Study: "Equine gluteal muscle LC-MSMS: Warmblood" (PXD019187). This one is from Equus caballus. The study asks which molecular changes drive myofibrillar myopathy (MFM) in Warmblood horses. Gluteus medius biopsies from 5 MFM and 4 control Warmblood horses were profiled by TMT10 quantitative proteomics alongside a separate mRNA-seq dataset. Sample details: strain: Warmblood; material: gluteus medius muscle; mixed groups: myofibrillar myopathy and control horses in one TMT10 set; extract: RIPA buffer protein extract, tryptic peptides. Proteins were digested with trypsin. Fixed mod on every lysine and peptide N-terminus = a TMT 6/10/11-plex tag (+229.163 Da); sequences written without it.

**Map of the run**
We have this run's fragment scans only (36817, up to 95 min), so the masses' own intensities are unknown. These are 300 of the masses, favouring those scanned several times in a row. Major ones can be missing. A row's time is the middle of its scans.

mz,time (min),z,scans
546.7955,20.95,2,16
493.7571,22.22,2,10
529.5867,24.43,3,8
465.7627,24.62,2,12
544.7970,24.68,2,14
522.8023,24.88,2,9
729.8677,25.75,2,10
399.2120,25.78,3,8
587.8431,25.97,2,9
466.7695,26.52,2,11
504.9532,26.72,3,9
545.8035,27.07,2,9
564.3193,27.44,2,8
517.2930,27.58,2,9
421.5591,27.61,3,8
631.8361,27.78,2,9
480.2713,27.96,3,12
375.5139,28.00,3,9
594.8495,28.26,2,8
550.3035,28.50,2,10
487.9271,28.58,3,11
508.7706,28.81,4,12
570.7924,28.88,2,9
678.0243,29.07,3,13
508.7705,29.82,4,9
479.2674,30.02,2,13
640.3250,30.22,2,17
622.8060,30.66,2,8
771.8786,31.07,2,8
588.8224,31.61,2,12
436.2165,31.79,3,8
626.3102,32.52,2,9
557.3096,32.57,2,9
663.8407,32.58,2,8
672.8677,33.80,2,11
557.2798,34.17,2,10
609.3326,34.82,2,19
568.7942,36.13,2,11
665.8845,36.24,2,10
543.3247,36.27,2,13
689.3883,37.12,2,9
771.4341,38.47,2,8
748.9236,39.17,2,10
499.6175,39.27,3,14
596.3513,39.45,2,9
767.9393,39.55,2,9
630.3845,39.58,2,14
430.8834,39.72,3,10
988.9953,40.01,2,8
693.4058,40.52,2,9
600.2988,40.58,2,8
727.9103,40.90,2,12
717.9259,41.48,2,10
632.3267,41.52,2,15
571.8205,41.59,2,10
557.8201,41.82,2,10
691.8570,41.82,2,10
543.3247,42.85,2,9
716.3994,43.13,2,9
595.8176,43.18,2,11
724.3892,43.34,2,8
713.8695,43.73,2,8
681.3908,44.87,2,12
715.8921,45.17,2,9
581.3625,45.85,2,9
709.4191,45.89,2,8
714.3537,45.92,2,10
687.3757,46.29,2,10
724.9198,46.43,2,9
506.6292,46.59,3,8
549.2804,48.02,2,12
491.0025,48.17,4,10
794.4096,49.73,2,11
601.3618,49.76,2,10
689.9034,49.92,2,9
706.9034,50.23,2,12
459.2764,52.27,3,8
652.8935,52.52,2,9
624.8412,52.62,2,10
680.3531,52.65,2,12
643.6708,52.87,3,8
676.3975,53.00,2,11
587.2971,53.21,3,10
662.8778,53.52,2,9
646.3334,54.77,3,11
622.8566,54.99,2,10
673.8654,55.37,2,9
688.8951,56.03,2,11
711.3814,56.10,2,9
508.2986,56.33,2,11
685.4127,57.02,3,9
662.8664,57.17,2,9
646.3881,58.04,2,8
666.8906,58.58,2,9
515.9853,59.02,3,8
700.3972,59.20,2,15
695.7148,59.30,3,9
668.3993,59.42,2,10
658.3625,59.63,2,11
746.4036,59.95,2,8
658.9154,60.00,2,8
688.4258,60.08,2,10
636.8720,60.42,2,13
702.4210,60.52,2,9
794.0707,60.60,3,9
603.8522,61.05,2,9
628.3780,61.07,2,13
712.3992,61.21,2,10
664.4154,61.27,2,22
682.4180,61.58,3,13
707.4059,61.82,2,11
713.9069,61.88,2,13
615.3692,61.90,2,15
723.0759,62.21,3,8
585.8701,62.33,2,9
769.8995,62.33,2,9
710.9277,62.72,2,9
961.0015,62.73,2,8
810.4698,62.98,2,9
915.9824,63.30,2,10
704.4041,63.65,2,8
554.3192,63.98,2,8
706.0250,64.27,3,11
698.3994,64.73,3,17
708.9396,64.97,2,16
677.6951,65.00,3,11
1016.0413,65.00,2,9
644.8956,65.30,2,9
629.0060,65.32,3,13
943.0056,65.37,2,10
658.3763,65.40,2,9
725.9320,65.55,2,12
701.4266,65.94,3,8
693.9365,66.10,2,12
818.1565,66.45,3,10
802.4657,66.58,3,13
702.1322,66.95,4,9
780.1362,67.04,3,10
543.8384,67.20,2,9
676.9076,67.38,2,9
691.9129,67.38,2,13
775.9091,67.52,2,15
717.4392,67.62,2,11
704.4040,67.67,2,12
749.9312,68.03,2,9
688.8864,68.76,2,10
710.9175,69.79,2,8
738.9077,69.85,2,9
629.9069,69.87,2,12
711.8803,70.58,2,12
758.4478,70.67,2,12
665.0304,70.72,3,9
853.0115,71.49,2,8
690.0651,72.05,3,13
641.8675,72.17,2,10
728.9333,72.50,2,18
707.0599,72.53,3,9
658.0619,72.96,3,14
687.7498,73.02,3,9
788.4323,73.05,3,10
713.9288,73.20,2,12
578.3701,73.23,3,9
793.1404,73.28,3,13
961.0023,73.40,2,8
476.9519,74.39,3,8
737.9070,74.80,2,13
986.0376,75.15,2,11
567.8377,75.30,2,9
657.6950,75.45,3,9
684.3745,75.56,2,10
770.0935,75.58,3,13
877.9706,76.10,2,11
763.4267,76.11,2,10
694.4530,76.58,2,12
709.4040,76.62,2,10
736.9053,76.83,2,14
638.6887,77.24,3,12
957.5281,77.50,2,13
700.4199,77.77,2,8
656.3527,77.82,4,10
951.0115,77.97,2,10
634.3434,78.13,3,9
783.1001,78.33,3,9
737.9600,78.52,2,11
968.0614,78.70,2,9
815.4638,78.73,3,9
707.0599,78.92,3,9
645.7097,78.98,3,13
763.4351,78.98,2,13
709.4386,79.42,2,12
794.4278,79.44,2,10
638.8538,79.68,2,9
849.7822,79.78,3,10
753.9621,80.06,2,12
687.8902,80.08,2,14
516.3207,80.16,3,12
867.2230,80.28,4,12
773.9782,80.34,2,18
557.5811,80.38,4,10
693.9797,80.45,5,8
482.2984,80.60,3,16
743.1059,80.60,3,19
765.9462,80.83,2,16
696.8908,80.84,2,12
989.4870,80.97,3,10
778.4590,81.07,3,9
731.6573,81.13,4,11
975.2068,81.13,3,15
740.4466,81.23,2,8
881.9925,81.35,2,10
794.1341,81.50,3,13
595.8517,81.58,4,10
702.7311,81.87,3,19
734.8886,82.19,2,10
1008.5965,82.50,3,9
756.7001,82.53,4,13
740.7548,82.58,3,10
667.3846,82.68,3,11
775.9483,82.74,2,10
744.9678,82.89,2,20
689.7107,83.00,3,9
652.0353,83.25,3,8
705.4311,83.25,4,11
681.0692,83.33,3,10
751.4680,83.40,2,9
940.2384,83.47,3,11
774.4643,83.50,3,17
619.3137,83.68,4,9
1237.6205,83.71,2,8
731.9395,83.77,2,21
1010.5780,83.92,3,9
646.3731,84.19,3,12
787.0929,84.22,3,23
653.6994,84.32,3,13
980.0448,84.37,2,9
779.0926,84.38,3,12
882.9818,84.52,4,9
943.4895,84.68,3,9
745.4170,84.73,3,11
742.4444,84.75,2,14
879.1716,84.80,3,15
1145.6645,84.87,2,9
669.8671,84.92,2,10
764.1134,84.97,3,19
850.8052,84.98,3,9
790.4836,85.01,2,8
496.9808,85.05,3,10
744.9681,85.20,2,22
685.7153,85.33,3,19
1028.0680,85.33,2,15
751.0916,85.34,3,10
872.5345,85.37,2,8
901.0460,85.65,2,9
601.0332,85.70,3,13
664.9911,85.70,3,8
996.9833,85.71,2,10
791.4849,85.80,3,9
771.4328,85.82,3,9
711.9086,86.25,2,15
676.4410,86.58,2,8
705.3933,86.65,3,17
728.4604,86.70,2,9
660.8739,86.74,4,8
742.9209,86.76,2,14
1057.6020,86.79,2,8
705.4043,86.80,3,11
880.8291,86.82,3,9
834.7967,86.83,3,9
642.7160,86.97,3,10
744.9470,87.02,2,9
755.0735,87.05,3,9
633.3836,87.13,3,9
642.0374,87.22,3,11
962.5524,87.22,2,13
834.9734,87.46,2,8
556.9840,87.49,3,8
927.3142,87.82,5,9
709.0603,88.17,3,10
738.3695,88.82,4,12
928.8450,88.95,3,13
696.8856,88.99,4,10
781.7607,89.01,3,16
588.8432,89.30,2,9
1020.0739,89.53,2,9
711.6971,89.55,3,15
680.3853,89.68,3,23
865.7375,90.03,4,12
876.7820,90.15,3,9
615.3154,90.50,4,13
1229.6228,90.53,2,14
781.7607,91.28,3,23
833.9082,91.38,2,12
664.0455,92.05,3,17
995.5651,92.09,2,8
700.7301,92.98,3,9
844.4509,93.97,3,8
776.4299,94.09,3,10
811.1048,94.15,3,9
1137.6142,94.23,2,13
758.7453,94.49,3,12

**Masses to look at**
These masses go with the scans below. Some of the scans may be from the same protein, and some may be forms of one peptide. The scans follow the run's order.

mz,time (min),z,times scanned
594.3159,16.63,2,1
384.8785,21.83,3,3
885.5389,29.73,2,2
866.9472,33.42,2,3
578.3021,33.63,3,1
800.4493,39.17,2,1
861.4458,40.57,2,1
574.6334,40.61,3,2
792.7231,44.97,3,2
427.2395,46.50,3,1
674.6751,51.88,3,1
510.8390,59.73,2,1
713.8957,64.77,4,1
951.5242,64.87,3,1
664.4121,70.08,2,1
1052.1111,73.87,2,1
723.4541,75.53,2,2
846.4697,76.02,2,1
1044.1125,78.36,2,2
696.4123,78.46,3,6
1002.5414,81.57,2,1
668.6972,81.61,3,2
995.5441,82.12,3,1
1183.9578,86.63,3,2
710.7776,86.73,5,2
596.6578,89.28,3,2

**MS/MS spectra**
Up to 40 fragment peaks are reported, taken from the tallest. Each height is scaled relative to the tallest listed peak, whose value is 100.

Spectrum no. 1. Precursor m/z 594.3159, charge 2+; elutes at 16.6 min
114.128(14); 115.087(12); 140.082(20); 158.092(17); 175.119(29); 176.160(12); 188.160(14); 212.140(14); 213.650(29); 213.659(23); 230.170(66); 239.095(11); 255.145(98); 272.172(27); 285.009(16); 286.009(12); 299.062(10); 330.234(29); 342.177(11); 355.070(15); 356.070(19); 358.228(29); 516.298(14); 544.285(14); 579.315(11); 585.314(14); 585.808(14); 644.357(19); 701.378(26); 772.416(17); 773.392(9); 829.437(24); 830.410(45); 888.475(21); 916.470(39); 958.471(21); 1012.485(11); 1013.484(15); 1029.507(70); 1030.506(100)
First choice: QGTQGAGSPR
Confidence: 99%
Protein: Dystrobrevin alpha (DTNA, A0A3Q2HM77)
Ion assignments:
158.092,y1-NH3
175.119,y1
230.170,intact tag
255.145,y2-NH3
272.172,y2
330.234,a1
342.177,y3-NH3
358.228,b1
516.298,b3
544.285,y6
585.314,parent-H2O²⁺
585.808,parent-NH3²⁺
644.357,b4
701.378,b5
772.416,b6
773.392,y8
829.437,b7
830.410,y9
888.475,a8
916.470,b8

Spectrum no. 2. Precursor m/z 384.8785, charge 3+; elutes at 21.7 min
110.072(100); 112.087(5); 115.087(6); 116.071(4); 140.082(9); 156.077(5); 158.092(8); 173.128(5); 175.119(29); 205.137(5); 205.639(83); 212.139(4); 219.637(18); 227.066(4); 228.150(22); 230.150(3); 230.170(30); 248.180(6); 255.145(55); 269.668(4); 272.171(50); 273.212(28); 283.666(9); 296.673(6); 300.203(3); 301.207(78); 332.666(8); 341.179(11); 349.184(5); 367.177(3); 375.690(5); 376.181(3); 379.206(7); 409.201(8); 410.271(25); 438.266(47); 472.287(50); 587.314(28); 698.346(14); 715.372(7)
First choice: AHQDSLPR
Confidence: 99%
Protein: Carnitine O-acetyltransferase (CRAT, A0A3Q2HIU6)
Ion assignments:
110.072,immonium H
112.087,immonium R-NH3
158.092,y1-NH3
175.119,y1
219.637,b2²⁺
230.170,intact tag
255.145,y2-NH3
272.171,y2
273.212,a1
283.666,b3²⁺
301.207,b1
332.666,b4-NH3²⁺
341.179,b4²⁺
349.184,y6-H2O²⁺
375.690,b5-H2O²⁺
376.181,b5-NH3²⁺
379.206,parent-NH3³⁺
410.271,a2
438.266,b2
472.287,y4
587.314,y5
698.346,y6-NH3
715.372,y6

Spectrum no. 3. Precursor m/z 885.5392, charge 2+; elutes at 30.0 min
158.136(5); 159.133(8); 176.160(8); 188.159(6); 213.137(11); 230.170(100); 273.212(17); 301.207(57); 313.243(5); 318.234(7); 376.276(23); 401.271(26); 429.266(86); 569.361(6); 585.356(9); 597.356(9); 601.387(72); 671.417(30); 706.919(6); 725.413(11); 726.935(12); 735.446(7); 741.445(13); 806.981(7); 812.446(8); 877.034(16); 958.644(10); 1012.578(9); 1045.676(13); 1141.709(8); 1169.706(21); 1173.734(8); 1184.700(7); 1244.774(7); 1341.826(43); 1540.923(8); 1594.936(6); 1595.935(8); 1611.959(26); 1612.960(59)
First choice: AQPAQSKPQK
Confidence: 99%
Protein: PDZ and LIM domain protein 7 (PDLIM7, A0A5F5PGQ0)
Ion assignments:
230.170,intact tag
273.212,a1
301.207,b1
376.276,y1
401.271,a2
429.266,b2
569.361,a4
585.356,b7²⁺
597.356,b4
601.387,y3
671.417,y8²⁺
725.413,b5
726.935,y9-NH3²⁺
735.446,y9²⁺
741.445,internal PAQSK
812.446,b6
877.034,parent-NH3²⁺
958.644,y4
1045.676,y5
1141.709,a7
1169.706,b7
1173.734,y6
1244.774,y7
1341.826,y8

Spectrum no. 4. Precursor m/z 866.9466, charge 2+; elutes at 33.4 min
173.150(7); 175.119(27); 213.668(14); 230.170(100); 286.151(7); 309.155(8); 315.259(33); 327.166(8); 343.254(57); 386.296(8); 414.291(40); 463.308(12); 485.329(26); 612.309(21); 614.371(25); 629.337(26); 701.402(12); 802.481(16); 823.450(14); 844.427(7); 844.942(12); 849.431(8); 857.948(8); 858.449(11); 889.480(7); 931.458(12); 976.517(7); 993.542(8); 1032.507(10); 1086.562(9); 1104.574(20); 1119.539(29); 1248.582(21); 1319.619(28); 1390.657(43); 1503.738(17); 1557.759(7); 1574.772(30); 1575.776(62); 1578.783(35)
First choice: LAAESTSSQPTQQR
Confidence: 99%
Protein: Dystrobrevin alpha (DTNA, A0A3Q2HM77)
Ion assignments:
175.119,y1
230.170,intact tag
286.151,y2-NH3
309.155,internal QPT-H2O
315.259,a1
327.166,internal QPT
343.254,b1
386.296,a2
414.291,b2
485.329,b3
612.309,y5-NH3
614.371,b4
629.337,y5
701.402,b5
844.427,y7
857.948,parent-H2O²⁺
858.449,parent-NH3²⁺
889.480,b7
931.458,y8
976.517,b8
1032.507,y9
1086.562,b9-H2O
1104.574,b9
1119.539,y10
1248.582,y11
1319.619,y12
1390.657,y13

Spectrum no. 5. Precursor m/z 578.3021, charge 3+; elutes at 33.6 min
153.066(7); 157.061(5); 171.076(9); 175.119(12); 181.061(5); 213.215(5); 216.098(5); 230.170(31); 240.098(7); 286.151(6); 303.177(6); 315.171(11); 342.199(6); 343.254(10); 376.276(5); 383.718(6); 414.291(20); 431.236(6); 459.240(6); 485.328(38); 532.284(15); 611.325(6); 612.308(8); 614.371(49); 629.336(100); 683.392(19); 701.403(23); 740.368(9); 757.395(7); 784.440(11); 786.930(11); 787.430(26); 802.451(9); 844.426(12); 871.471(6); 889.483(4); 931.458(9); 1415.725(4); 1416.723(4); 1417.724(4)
The same neutral mass as scan 4, in a different charge state and at about the same time. The peaks in common include scan 4's b3, b4, b5, b7, y1, y5, y7 and y8.
First choice: LAAESTSSQPTQQR
Confidence: 99%
Protein: Dystrobrevin alpha (DTNA, A0A3Q2HM77)
Ion assignments:
175.119,y1
216.098,internal SQ
230.170,intact tag
286.151,y2-NH3
303.177,y2
315.171,y5²⁺
343.254,b1
414.291,b2
431.236,y3
485.328,b3
532.284,y4
611.325,y5-H2O
612.308,y5-NH3
614.371,b4
629.336,y5
683.392,b5-H2O
701.403,b5
740.368,y6-NH3
757.395,y6
784.440,b6-H2O
802.451,b6
844.426,y7
871.471,b7-H2O
889.483,b7
931.458,y8

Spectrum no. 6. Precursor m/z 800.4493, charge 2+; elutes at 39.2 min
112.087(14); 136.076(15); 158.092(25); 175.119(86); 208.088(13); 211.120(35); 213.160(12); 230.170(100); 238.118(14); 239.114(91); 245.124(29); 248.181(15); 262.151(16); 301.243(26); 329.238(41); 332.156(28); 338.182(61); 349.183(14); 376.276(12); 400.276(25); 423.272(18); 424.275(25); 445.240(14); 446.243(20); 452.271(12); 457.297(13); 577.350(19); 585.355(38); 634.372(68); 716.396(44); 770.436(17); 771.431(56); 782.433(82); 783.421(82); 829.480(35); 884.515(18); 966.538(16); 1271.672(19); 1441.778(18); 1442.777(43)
First choice: VAGQMLHGGGSK
Confidence: 99%
Protein: Carnitine O-acetyltransferase (CRAT, A0A3Q2HIU6)
Ion assignments:
230.170,intact tag
301.243,a1
329.238,b1
376.276,y1
400.276,b2
457.297,b3
577.350,y4
585.355,b4
634.372,y5
716.396,b5
771.431,y6
829.480,b6
884.515,y7
966.538,b7
1271.672,y11

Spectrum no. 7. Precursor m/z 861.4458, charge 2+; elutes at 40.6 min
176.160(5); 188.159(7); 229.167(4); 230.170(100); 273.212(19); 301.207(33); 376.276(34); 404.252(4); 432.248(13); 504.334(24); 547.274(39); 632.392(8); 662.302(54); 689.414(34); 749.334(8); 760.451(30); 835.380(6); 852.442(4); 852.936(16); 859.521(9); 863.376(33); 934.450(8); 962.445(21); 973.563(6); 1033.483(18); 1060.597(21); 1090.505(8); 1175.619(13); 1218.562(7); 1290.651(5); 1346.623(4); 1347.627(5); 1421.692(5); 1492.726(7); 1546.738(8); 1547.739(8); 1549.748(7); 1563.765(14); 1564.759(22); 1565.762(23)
First choice: AMDDSNVAGQQK
Confidence: 99%
Protein: Carnitine O-acetyltransferase (CRAT, A0A3Q2HIU6)
Ion assignments:
230.170,intact tag
273.212,a1
301.207,b1
376.276,y1
404.252,a2
432.248,b2
504.334,y2
547.274,b3
632.392,y3
662.302,b4
689.414,y4
749.334,b5
760.451,y5
835.380,a6
852.442,parent-H2O²⁺
852.936,parent-NH3²⁺
859.521,y6
863.376,b6
934.450,a7
962.445,b7
973.563,y7
1033.483,b8
1060.597,y8
1090.505,b9
1175.619,y9
1218.562,b10
1290.651,y10
1346.623,b11
1347.627,b11 M+1
1421.692,y11

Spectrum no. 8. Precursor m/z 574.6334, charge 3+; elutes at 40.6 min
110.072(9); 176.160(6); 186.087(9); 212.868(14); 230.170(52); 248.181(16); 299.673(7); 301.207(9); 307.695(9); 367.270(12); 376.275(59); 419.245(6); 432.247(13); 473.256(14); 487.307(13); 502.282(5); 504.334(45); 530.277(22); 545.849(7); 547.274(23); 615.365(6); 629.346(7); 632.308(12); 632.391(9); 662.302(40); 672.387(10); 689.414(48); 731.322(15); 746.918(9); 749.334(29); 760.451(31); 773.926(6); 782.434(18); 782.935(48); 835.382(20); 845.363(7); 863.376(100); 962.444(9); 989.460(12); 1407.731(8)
Same neutral mass as scan 7, in a different charge state and at about the same time. Shared peaks include scan 7's b5, b6, b7, y1, y2, y3, y4 and y5.
First choice: AMDDSNVAGQQK
Confidence: 99%
Protein: Carnitine O-acetyltransferase (CRAT, A0A3Q2HIU6)
Ion assignments:
186.087,internal GQ
230.170,intact tag
301.207,b1
376.275,y1
432.247,b2
487.307,y2-NH3
504.334,y2
547.274,b3
615.365,y3-NH3
632.391,y3
662.302,b4
672.387,y4-NH3
689.414,y4
731.322,b5-H2O
749.334,b5
760.451,y5
835.382,a6
845.363,b6-H2O
863.376,b6
962.444,b7

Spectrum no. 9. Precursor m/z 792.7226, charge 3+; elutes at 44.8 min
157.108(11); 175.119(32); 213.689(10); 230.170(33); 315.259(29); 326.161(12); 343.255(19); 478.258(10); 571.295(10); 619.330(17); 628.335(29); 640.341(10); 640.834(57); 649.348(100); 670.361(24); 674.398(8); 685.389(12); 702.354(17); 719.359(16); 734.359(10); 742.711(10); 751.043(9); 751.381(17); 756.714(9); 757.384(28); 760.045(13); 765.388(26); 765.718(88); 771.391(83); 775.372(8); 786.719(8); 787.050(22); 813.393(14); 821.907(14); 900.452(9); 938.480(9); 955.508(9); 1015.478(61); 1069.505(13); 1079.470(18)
First choice: LM(+15.99)EDTEDWRPRPGTGQSR
Confidence: 90%
Protein: PDZ and LIM domain protein 7 (PDLIM7, A0A5F5PGQ0)
Ion assignments:
157.108,y1-H2O
175.119,y1
230.170,intact tag
315.259,a1
343.255,b1
478.258,y9²⁺
619.330,b3
640.341,y11-H2O²⁺
640.834,y11-NH3²⁺
649.348,y11²⁺
670.361,b4-CH4SO
702.354,y7
734.359,b4
771.391,parent-CH4SO³⁺
786.719,parent-H2O³⁺
787.050,parent-NH3³⁺
813.393,y14-NH3²⁺
821.907,y14²⁺
900.452,b6-CH4SO
938.480,y9-NH3
955.508,y9
1015.478,b7-CH4SO
1079.470,b7

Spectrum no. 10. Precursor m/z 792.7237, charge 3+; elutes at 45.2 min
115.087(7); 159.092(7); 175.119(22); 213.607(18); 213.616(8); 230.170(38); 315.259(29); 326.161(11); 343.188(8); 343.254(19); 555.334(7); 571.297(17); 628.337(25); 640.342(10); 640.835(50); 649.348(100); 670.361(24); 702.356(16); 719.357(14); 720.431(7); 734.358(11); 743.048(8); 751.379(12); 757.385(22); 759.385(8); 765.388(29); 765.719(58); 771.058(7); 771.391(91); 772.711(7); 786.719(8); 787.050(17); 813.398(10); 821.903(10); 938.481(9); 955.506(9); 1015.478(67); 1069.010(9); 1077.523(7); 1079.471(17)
The same precursor as scan 9 and at about the same time. The peaks in common include scan 9's b1, b4, b7, y1, y7, y9, y11²⁺ and y14²⁺.
First choice: LM(+15.99)EDTEDWRPRPGTGQSR
Confidence: 90%
Protein: PDZ and LIM domain protein 7 (PDLIM7, A0A5F5PGQ0)
Ion assignments:
159.092,immonium W
175.119,y1
230.170,intact tag
315.259,a1
343.188,internal WR
343.254,b1
555.334,b3-CH4SO
640.342,y11-H2O²⁺
640.835,y11-NH3²⁺
649.348,y11²⁺
670.361,b4-CH4SO
702.356,y7
734.358,b4
771.391,parent-CH4SO³⁺
786.719,parent-H2O³⁺
787.050,parent-NH3³⁺
813.398,y14-NH3²⁺
821.903,y14²⁺
938.481,y9-NH3
955.506,y9
1015.478,b7-CH4SO
1079.471,b7

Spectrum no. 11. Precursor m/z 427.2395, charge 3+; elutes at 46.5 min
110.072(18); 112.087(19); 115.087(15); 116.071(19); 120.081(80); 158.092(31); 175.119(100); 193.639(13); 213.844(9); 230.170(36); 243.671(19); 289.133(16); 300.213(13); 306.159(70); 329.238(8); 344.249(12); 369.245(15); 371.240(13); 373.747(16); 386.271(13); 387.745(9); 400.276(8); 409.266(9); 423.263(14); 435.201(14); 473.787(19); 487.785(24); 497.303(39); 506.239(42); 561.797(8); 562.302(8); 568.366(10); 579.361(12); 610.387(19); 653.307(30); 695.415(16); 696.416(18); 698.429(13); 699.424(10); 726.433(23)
First choice: RQLFAEMR
Confidence: 99%
Protein: Dystrobrevin alpha (DTNA, A0A3Q2HM77)
Ion assignments:
112.087,immonium R-NH3
120.081,immonium F
158.092,y1-NH3
175.119,y1
193.639,b1²⁺
230.170,intact tag
289.133,y2-NH3
306.159,y2
386.271,b1
387.745,b4²⁺
423.263,b5²⁺
435.201,y3
487.785,b6²⁺
497.303,b2-NH3
506.239,y4
610.387,b3-NH3
653.307,y5

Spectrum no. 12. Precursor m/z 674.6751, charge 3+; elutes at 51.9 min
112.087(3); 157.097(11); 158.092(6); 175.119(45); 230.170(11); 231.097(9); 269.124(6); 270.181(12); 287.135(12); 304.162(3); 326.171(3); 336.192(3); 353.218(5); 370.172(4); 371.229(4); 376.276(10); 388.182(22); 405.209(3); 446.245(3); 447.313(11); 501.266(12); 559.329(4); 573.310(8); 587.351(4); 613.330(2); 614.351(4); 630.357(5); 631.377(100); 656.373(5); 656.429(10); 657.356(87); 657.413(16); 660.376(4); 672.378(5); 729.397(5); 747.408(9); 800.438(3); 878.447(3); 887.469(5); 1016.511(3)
First choice: DTLTSMQESQVAQQAR
Confidence: 99%
Protein: Apolipoprotein C-III (APOC3, P0DN28)
Ion assignments:
112.087,immonium R-NH3
158.092,y1-NH3
175.119,y1
230.170,intact tag
446.245,b2
559.329,b3
573.310,y5
660.376,b4
672.378,y6
729.397,b5-H2O
747.408,b5
800.438,y7
878.447,b6
887.469,y8
1016.511,y9

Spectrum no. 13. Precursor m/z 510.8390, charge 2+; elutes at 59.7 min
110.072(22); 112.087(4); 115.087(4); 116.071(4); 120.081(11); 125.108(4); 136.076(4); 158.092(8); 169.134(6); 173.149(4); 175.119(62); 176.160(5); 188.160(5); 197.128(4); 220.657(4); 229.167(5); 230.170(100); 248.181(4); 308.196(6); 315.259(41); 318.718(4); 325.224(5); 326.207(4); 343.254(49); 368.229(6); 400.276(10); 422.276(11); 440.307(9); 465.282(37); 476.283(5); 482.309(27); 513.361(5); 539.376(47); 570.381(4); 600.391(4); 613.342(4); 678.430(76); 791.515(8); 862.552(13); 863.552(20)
First choice: LPVPPLR
Confidence: 98%
Protein: Carnitine O-acetyltransferase (CRAT, A0A3Q2HIU6)
Ion assignments:
112.087,immonium R-NH3
158.092,y1-NH3
169.134,internal PV-CO
175.119,y1
197.128,internal PV
230.170,intact tag
308.196,internal PPL
315.259,a1
343.254,b1
368.229,y3-NH3
440.307,b2
465.282,y4-NH3
482.309,y4
539.376,b3
678.430,y6
Probable co-eluting peptide: GLLSSLDHTSIR/3 at m/z 509.96, with b2 400.276, y4 476.283, b3 513.361, b4 600.391, y5 613.342

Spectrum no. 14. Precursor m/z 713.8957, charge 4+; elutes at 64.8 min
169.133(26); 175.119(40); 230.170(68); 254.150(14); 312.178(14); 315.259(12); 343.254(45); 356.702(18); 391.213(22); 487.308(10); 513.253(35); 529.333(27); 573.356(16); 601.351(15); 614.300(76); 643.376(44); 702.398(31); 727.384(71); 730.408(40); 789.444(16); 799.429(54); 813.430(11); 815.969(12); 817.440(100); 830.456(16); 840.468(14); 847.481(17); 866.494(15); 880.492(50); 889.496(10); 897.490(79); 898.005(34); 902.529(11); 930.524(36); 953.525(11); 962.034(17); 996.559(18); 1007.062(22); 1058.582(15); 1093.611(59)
First choice: IWNSSLQTNKEPVGILTSNHR
Confidence: 99%
Protein: Carnitine O-acetyltransferase (CRAT, A0A3Q2HIU6)
Ion assignments:
175.119,y1
230.170,intact tag
254.150,internal PVG
312.178,y2
315.259,a1
343.254,b1
487.308,internal KE
513.253,y4
529.333,b2
573.356,internal TNK
601.351,internal NKE
614.300,y5
643.376,b3
702.398,internal TNKE
727.384,y6
730.408,b4
789.444,a5
799.429,b5-H2O
815.969,b10²⁺
817.440,b5
840.468,y7
847.481,y13²⁺
880.492,b11²⁺
889.496,y14-NH3²⁺
897.490,y8
898.005,y14²⁺
902.529,a6
930.524,b6
953.525,y15-NH3²⁺
962.034,y15²⁺
996.559,y9
1007.062,b14²⁺
1058.582,b7
1093.611,y10

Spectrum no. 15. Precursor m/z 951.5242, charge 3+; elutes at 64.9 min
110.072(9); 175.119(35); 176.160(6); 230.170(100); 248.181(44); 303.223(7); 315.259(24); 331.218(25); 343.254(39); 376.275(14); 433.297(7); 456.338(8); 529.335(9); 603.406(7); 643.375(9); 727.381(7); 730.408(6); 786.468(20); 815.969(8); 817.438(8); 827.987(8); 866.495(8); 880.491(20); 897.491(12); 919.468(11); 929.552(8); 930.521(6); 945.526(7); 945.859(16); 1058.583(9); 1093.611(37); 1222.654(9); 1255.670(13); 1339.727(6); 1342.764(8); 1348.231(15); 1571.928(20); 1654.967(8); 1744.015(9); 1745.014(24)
Same neutral mass as scan 14, at another charge and at about the same time. The peaks in common include that scan's b6, b7, b10²⁺, b11²⁺, y1, y6, y8 and y10.
First choice: IWNSSLQTNKEPVGILTSNHR
Confidence: 99%
Protein: Carnitine O-acetyltransferase (CRAT, A0A3Q2HIU6)
Ion assignments:
110.072,immonium H
175.119,y1
230.170,intact tag
315.259,a1
343.254,b1
529.335,b2
643.375,b3
727.381,y6
730.408,b4
815.969,b10²⁺
817.438,b5
880.491,b11²⁺
897.491,y8
930.521,b6
945.526,parent-H2O³⁺
945.859,parent-NH3³⁺
1058.583,b7
1093.611,y10
1222.654,y11
1255.670,y20²⁺
1339.727,b20²⁺

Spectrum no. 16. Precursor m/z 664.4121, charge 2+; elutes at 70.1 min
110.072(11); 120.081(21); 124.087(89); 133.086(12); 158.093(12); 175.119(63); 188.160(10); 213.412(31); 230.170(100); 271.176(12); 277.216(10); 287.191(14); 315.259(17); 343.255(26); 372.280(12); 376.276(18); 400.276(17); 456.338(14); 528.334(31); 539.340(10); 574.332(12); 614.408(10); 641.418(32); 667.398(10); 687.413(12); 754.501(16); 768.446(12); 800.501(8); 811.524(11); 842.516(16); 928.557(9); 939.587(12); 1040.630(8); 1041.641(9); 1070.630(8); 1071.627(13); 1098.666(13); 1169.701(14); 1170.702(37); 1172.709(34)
First choice: GLQILGQTLR
Confidence: 99%
Protein: Potassium voltage-gated channel subfamily A member 7 (KCNA7, A0A9L0RPF1)
Ion assignments:
158.093,y1-NH3
175.119,y1
230.170,intact tag
271.176,y2-NH3
287.191,b1
372.280,a2
400.276,b2
528.334,b3
574.332,y5
641.418,b4
687.413,y6
754.501,b5
800.501,y7
811.524,b6
928.557,y8
939.587,b7
1040.630,b8
1041.641,y9

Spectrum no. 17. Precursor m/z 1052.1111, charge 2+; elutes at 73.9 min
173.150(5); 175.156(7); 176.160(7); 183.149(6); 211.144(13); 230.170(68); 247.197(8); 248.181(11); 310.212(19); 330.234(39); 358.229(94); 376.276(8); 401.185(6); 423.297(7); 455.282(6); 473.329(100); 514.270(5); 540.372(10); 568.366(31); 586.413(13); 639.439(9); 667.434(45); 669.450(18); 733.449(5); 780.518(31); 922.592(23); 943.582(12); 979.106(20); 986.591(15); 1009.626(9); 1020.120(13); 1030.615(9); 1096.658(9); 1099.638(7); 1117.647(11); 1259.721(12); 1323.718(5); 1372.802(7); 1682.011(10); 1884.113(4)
First choice: QPLVIYSSPGVM(+15.99)LPK
Confidence: 99%
Protein: Carnitine O-acetyltransferase (CRAT, A0A3Q2HIU6)
Ion assignments:
183.149,internal PL-CO
211.144,internal PL
230.170,intact tag
310.212,internal PLV
330.234,a1
358.229,b1
376.276,y1
401.185,internal PGVM(+15.99)
423.297,internal PLVI
455.282,b2
473.329,y2
514.270,internal PGVM(+15.99)L
540.372,a3
568.366,b3
586.413,y3
639.439,a4
667.434,b4
669.450,y4-CH4SO
733.449,y4
780.518,b5
922.592,y7-CH4SO
943.582,b6
986.591,y7
1009.626,y8-CH4SO
1020.120,parent-CH4SO²⁺
1030.615,b7
1096.658,y9-CH4SO
1099.638,b8-H2O
1117.647,b8
1259.721,y10-CH4SO
1323.718,y10
1372.802,y11-CH4SO
1682.011,y14-CH4SO

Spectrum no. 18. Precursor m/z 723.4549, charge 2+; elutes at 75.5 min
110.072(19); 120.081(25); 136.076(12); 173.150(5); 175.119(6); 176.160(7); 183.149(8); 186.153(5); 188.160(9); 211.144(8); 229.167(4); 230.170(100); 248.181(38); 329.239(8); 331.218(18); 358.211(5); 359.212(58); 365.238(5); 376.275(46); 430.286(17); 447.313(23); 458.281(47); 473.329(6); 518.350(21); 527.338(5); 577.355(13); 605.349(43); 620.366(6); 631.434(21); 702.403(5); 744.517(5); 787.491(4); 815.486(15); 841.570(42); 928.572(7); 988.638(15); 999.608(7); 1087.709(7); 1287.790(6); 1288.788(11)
First choice: EVFPILAAK
Confidence: 99%
Protein: Programmed cell death 6-interacting protein (PDCD6IP, A0A3Q2HWB5)
Ion assignments:
120.081,immonium F
183.149,internal PI-CO
211.144,internal PI
230.170,intact tag
331.218,a1
358.211,internal FPI
359.212,b1
376.275,y1
430.286,a2
447.313,y2
458.281,b2
518.350,y3
577.355,a3
605.349,b3
631.434,y4
702.403,b4
744.517,y5
787.491,a5
815.486,b5
841.570,y6
928.572,b6
988.638,y7
999.608,b7
1087.709,y8

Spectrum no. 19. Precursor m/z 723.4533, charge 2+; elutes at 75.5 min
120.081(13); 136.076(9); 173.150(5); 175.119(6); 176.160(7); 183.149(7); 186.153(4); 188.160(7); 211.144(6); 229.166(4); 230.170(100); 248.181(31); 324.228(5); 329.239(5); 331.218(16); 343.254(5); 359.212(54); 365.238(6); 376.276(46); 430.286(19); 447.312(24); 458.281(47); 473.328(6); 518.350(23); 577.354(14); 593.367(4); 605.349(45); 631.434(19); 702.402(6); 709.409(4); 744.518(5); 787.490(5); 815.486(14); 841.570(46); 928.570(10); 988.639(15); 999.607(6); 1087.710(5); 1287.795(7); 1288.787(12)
Same precursor as scan 18 and at about the same time. Shared peaks include that scan's y1, y2, y3, y4, y5, y6, y7 and y8.
First choice: EVFPILAAK
Confidence: 99%
Protein: Programmed cell death 6-interacting protein (PDCD6IP, A0A3Q2HWB5)
Ion assignments:
120.081,immonium F
183.149,internal PI-CO
211.144,internal PI
230.170,intact tag
324.228,internal PIL
331.218,a1
359.212,b1
376.276,y1
430.286,a2
447.312,y2
458.281,b2
518.350,y3
577.354,a3
605.349,b3
631.434,y4
702.402,b4
744.518,y5
787.490,a5
815.486,b5
841.570,y6
928.570,b6
988.639,y7
999.607,b7
1087.710,y8

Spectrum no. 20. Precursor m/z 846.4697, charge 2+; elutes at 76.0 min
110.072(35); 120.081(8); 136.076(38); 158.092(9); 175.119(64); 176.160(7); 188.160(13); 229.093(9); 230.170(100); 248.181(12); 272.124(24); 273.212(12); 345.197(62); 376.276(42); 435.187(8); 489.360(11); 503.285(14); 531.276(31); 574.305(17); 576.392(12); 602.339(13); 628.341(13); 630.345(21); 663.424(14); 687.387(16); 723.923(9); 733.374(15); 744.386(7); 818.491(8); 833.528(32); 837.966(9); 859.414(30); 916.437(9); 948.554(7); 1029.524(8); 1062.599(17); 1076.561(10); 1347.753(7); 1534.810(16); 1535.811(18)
First choice: DWVNDGLSSLK
Confidence: 99%
Protein: Apolipoprotein C-III (APOC3, P0DN28)
Ion assignments:
230.170,intact tag
345.197,b1
376.276,y1
489.360,y2
503.285,a2
531.276,b2
576.392,y3
630.345,b3
663.424,y4
744.386,b4
833.528,y6
837.966,parent-NH3²⁺
859.414,b5
916.437,b6
948.554,y7
1029.524,b7
1062.599,y8
1347.753,y10

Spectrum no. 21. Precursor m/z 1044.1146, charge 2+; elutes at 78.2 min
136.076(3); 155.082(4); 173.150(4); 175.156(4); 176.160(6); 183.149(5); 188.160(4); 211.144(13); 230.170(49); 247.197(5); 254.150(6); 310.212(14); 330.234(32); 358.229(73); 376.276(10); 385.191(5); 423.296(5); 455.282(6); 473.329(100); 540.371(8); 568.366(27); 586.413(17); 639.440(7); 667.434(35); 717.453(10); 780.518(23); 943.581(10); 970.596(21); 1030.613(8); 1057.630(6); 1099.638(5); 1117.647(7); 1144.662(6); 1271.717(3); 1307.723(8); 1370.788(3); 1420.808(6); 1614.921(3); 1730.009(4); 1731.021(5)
Against scan 17, the neutral mass is about 15.99 Da lighter. Shared peaks include scan 17's b4, b5, b6, b7, b8, y1, y2 and y3. Moved by the same mass: that scan's y4 to 717.453, y7 to 970.596, y10 to 1307.723.
First choice: QPLVIYSSPGVMLPK
Confidence: 99%
Protein: Carnitine O-acetyltransferase (CRAT, A0A3Q2HIU6)
Ion assignments:
136.076,immonium Y
155.082,internal PG
183.149,internal PL-CO
211.144,internal PL
230.170,intact tag
254.150,internal PGV
310.212,internal PLV
330.234,a1
358.229,b1
376.276,y1
385.191,internal PGVM
423.296,internal PLVI
455.282,b2
473.329,y2
540.371,a3
568.366,b3
586.413,y3
639.440,a4
667.434,b4
717.453,y4
780.518,b5
943.581,b6
970.596,y7
1030.613,b7
1057.630,y8
1099.638,b8-H2O
1117.647,b8
1144.662,y9
1271.717,b10
1307.723,y10
1370.788,b11
1420.808,y11
1614.921,b13
1730.009,y14
1731.021,y14 M+1

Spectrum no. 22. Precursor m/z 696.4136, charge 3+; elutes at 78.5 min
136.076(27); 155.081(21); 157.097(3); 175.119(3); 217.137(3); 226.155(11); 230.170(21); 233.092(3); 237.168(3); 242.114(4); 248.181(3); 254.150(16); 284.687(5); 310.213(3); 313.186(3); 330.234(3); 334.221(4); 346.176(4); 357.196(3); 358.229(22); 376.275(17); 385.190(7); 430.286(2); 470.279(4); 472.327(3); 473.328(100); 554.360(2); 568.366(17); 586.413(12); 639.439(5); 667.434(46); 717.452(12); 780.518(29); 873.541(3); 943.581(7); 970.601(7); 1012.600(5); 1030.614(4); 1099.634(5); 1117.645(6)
Same neutral mass as scan 21, at another charge and at about the same time. Recurring here: scan 21's b6, b7, b8, y1, y2, y3, y4 and y7.
First choice: QPLVIYSSPGVMLPK
Confidence: 99%
Protein: Carnitine O-acetyltransferase (CRAT, A0A3Q2HIU6)
Ion assignments:
136.076,immonium Y
155.081,internal PG
157.097,internal GV
230.170,intact tag
237.168,y2²⁺
242.114,internal SPG
254.150,internal PGV
310.213,internal PLV
330.234,a1
358.229,b1
376.275,y1
385.190,internal PGVM
473.328,y2
568.366,b3
586.413,y3
639.439,a4
667.434,b4
717.452,y4
780.518,b5
873.541,y6
943.581,b6
970.601,y7
1012.600,b7-H2O
1030.614,b7
1099.634,b8-H2O
1117.645,b8

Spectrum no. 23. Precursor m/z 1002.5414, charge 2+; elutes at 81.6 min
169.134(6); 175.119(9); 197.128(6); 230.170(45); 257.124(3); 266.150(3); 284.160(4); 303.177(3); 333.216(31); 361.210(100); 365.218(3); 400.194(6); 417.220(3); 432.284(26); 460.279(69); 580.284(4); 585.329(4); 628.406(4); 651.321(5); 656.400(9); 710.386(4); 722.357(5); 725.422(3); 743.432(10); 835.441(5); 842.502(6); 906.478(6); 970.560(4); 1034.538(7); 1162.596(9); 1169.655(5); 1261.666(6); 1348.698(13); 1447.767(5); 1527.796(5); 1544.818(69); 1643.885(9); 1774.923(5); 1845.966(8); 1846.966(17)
First choice: MVPVSVQQALAAYNQR
Confidence: 99%
Protein: Programmed cell death 6-interacting protein (PDCD6IP, A0A3Q2HWB5)
Ion assignments:
169.134,internal VP-CO
175.119,y1
197.128,internal VP
230.170,intact tag
257.124,internal QQ
266.150,internal PVS-H2O
284.160,internal PVS
303.177,y2
333.216,a1
361.210,b1
400.194,y3-NH3
417.220,y3
432.284,a2
460.279,b2
580.284,y4
628.406,a4
651.321,y5
656.400,b4
722.357,y6
725.422,b5-H2O
743.432,b5
835.441,y7
842.502,b6
906.478,y8
970.560,b7
1034.538,y9
1162.596,y10
1169.655,b9
1261.666,y11
1348.698,y12
1447.767,y13
1527.796,y14-NH3
1544.818,y14
1643.885,y15

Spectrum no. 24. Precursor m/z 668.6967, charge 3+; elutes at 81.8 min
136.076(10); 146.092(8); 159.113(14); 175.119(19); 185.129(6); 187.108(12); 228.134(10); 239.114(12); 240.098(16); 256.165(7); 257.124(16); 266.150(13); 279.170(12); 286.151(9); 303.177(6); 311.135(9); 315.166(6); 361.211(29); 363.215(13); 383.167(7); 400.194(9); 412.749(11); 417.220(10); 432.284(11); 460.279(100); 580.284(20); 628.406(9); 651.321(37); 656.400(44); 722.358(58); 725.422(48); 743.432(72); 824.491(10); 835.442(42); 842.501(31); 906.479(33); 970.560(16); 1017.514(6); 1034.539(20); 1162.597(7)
Same neutral mass as scan 23, in a different charge state and at about the same time. Shared peaks include scan 23's y3, y4, y5, y6, y7, y8, y9 and y10.
First choice: MVPVSVQQALAAYNQR
Confidence: 99%
Protein: Programmed cell death 6-interacting protein (PDCD6IP, A0A3Q2HWB5)
Ion assignments:
136.076,immonium Y
159.113,internal VS-CO
175.119,y1
185.129,internal AL
187.108,internal VS
228.134,internal VQ
256.165,internal ALA
257.124,internal QQ
286.151,y2-NH3
303.177,y2
315.166,internal SVQ
361.211,b1
400.194,y3-NH3
417.220,y3
432.284,a2
460.279,b2
580.284,y4
628.406,a4
651.321,y5
656.400,b4
722.358,y6
725.422,b5-H2O
743.432,b5
824.491,b6-H2O
835.442,y7
842.501,b6
906.479,y8
970.560,b7
1017.514,y9-NH3
1034.539,y9
1162.597,y10

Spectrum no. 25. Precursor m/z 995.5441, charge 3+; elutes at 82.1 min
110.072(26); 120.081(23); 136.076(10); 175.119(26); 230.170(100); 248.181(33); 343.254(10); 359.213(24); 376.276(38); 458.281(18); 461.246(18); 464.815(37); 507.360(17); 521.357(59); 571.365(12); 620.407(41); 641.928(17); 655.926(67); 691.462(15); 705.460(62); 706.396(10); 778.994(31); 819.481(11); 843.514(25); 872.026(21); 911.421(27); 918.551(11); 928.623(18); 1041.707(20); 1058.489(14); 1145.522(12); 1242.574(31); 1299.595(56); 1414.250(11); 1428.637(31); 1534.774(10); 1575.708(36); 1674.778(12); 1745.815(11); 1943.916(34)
First choice: EVLKLPTAVFEGPSFGYTEQSAR
Confidence: 99%
Protein: Dystrobrevin alpha (DTNA, A0A3Q2HM77)
Ion assignments:
120.081,immonium F
136.076,immonium Y
175.119,y1
230.170,intact tag
359.213,b1
458.281,b2
461.246,y4
464.815,b4²⁺
521.357,b5²⁺
571.365,b3
620.407,b7²⁺
655.926,b8²⁺
705.460,b9²⁺
778.994,b10²⁺
843.514,b11²⁺
872.026,b12²⁺
911.421,y8
928.623,b4
1041.707,b5
1058.489,y9
1145.522,y10
1242.574,y11
1299.595,y12
1428.637,y13
1575.708,y14
1674.778,y15
1745.815,y16
1943.916,y18

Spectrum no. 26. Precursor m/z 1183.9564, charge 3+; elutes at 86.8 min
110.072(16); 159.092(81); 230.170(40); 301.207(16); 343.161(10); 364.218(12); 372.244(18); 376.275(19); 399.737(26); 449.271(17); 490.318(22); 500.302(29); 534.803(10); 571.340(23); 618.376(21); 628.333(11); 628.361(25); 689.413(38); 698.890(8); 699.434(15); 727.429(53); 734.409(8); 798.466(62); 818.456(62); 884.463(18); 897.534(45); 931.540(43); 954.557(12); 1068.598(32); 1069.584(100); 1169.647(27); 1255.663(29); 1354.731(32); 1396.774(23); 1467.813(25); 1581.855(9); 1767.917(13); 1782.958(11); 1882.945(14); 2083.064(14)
First choice: AAQAGVAVGDWVLSIDGENAGGLTHIEAQNK
Confidence: 99%
Protein: PDZ and LIM domain protein 7 (PDLIM7, A0A5F5PGQ0)
Ion assignments:
110.072,immonium H
159.092,immonium W
230.170,intact tag
301.207,b1
343.161,internal AVGD
372.244,b2
376.275,y1
490.318,y2
500.302,b3
534.803,y7²⁺
571.340,b4
618.376,y3
628.361,b5
689.413,y4
698.890,y11²⁺
699.434,a6
727.429,b6
734.409,y12²⁺
798.466,b7
818.456,y5
884.463,y15²⁺
897.534,b8
931.540,y6
954.557,b9
1068.598,y7
1069.584,b10
1169.647,y8
1255.663,b11
1354.731,b12
1396.774,y11
1467.813,b13
1581.855,y13
1767.917,y15
1782.958,b16
1882.945,y16
2083.064,b19

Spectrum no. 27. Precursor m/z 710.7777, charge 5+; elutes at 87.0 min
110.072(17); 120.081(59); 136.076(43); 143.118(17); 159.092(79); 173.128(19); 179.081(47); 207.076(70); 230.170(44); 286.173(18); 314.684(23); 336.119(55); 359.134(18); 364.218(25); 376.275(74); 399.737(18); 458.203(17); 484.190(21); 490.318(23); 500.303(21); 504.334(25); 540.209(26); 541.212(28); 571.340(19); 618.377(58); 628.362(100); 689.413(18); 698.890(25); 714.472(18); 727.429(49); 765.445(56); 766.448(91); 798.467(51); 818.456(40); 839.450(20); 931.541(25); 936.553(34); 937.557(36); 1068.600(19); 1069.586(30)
The same neutral mass as scan 26, in a different charge state and at about the same time. Shared peaks include scan 26's y1, y2, y3, y4, y5, y6, y7 and y11²⁺.
First choice: AAQAGVAVGDWVLSIDGENAGGLTHIEAQNK
Confidence: 90%
Protein: PDZ and LIM domain protein 7 (PDLIM7, A0A5F5PGQ0)
Ion assignments:
110.072,immonium H
159.092,immonium W
230.170,intact tag
359.134,internal GDW
376.275,y1
458.203,internal VGDW
490.318,y2
500.303,b3
571.340,b4
618.377,y3
628.362,b5
689.413,y4
698.890,y11²⁺
727.429,b6
798.467,b7
818.456,y5
931.541,y6
936.553,b9-H2O
937.557,b9-H2O M+1
1068.600,y7
1069.586,b10

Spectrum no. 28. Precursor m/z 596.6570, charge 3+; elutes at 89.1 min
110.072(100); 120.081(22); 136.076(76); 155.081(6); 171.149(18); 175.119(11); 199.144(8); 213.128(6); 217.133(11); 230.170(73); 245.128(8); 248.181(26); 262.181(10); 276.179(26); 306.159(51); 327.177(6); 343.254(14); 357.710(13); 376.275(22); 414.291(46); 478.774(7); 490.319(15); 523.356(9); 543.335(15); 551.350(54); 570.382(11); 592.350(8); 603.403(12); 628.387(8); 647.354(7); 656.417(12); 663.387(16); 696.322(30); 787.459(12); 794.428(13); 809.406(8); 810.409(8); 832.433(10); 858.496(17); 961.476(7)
First choice: LAHYLENALLDMR
Confidence: 99%
Protein: Carnitine O-acetyltransferase (CRAT, A0A3Q2HIU6)
Ion assignments:
110.072,immonium H
136.076,immonium Y
175.119,y1
230.170,intact tag
276.179,b3²⁺
306.159,y2
343.254,b1
357.710,b4²⁺
414.291,b2
478.774,b6²⁺
523.356,a3
551.350,b3
647.354,y5
832.433,y7
961.476,y8

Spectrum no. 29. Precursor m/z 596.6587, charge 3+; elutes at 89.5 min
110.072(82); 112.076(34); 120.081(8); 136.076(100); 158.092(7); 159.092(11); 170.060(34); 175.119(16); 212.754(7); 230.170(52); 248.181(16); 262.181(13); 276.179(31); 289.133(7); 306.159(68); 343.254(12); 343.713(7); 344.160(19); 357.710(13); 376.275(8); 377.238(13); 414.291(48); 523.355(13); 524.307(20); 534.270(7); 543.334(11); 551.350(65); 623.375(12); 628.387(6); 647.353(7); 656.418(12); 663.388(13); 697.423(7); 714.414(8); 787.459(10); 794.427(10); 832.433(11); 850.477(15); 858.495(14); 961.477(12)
Same precursor as scan 28 and at about the same time. Shared peaks include that scan's b3, b3²⁺, b4²⁺, y1, y2, y5, y7 and y8.
First choice: LAHYLENALLDMR
Confidence: 99%
Protein: Carnitine O-acetyltransferase (CRAT, A0A3Q2HIU6)
Ion assignments:
110.072,immonium H
136.076,immonium Y
158.092,y1-NH3
175.119,y1
230.170,intact tag
276.179,b3²⁺
289.133,y2-NH3
306.159,y2
343.254,b1
357.710,b4²⁺
414.291,b2
523.355,a3
534.270,y4
551.350,b3
647.353,y5
714.414,b4
832.433,y7
961.477,y8

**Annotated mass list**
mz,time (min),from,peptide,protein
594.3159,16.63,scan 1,QGTQGAGSPR,DTNA
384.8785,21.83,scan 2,AHQDSLPR,CRAT
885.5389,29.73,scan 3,AQPAQSKPQK,PDLIM7
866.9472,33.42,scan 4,LAAESTSSQPTQQR,DTNA
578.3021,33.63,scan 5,LAAESTSSQPTQQR,DTNA
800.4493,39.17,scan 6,VAGQMLHGGGSK,CRAT
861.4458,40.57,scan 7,AMDDSNVAGQQK,CRAT
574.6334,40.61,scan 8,AMDDSNVAGQQK,CRAT
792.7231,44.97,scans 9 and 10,LM(+15.99)EDTEDWRPRPGTGQSR,PDLIM7
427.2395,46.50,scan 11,RQLFAEMR,DTNA
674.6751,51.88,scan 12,DTLTSMQESQVAQQAR,APOC3
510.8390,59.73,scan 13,LPVPPLR,CRAT
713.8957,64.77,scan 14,IWNSSLQTNKEPVGILTSNHR,CRAT
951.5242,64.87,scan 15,IWNSSLQTNKEPVGILTSNHR,CRAT
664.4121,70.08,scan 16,GLQILGQTLR,KCNA7
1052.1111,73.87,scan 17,QPLVIYSSPGVM(+15.99)LPK,CRAT
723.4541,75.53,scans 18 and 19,EVFPILAAK,PDCD6IP
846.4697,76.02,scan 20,DWVNDGLSSLK,APOC3
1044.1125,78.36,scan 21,QPLVIYSSPGVMLPK,CRAT
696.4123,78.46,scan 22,QPLVIYSSPGVMLPK,CRAT
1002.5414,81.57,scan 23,MVPVSVQQALAAYNQR,PDCD6IP
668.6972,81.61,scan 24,MVPVSVQQALAAYNQR,PDCD6IP
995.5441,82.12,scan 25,EVLKLPTAVFEGPSFGYTEQSAR,DTNA
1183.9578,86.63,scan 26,AAQAGVAVGDWVLSIDGENAGGLTHIEAQNK,PDLIM7
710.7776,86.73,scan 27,AAQAGVAVGDWVLSIDGENAGGLTHIEAQNK,PDLIM7
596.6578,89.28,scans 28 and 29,LAHYLENALLDMR,CRAT

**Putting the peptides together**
- Scans 1, 4, 5, 11 and 25: 4 peptides of Dystrobrevin alpha (DTNA, A0A3Q2HM77). These scans cover residues 16-23, 173-195, 471-484 and 587-596 of its 777 residues.
- Scans 2, 6, 7, 8, 13, 14, 15, 17, 21, 22, 28 and 29: 7 peptides of Carnitine O-acetyltransferase (CRAT, A0A3Q2HIU6). These scans cover residues 32-46, 114-128, 238-258, 306-317, 483-494 and 605-617 of its 628 residues.
- Scans 3, 9, 10, 26 and 27: 3 peptides of PDZ and LIM domain protein 7 (PDLIM7, A0A5F5PGQ0). These scans cover residues 57-87, 102-111 and 166-183 of its 476 residues.
- Scans 12 and 20: 2 peptides of Apolipoprotein C-III (APOC3, P0DN28). These scans cover residues 43-69 of its 97 residues.
- Scans 18, 19, 23 and 24: 2 peptides of Programmed cell death 6-interacting protein (PDCD6IP, A0A3Q2HWB5). These scans cover residues 240-248 and 358-373 of its 907 residues.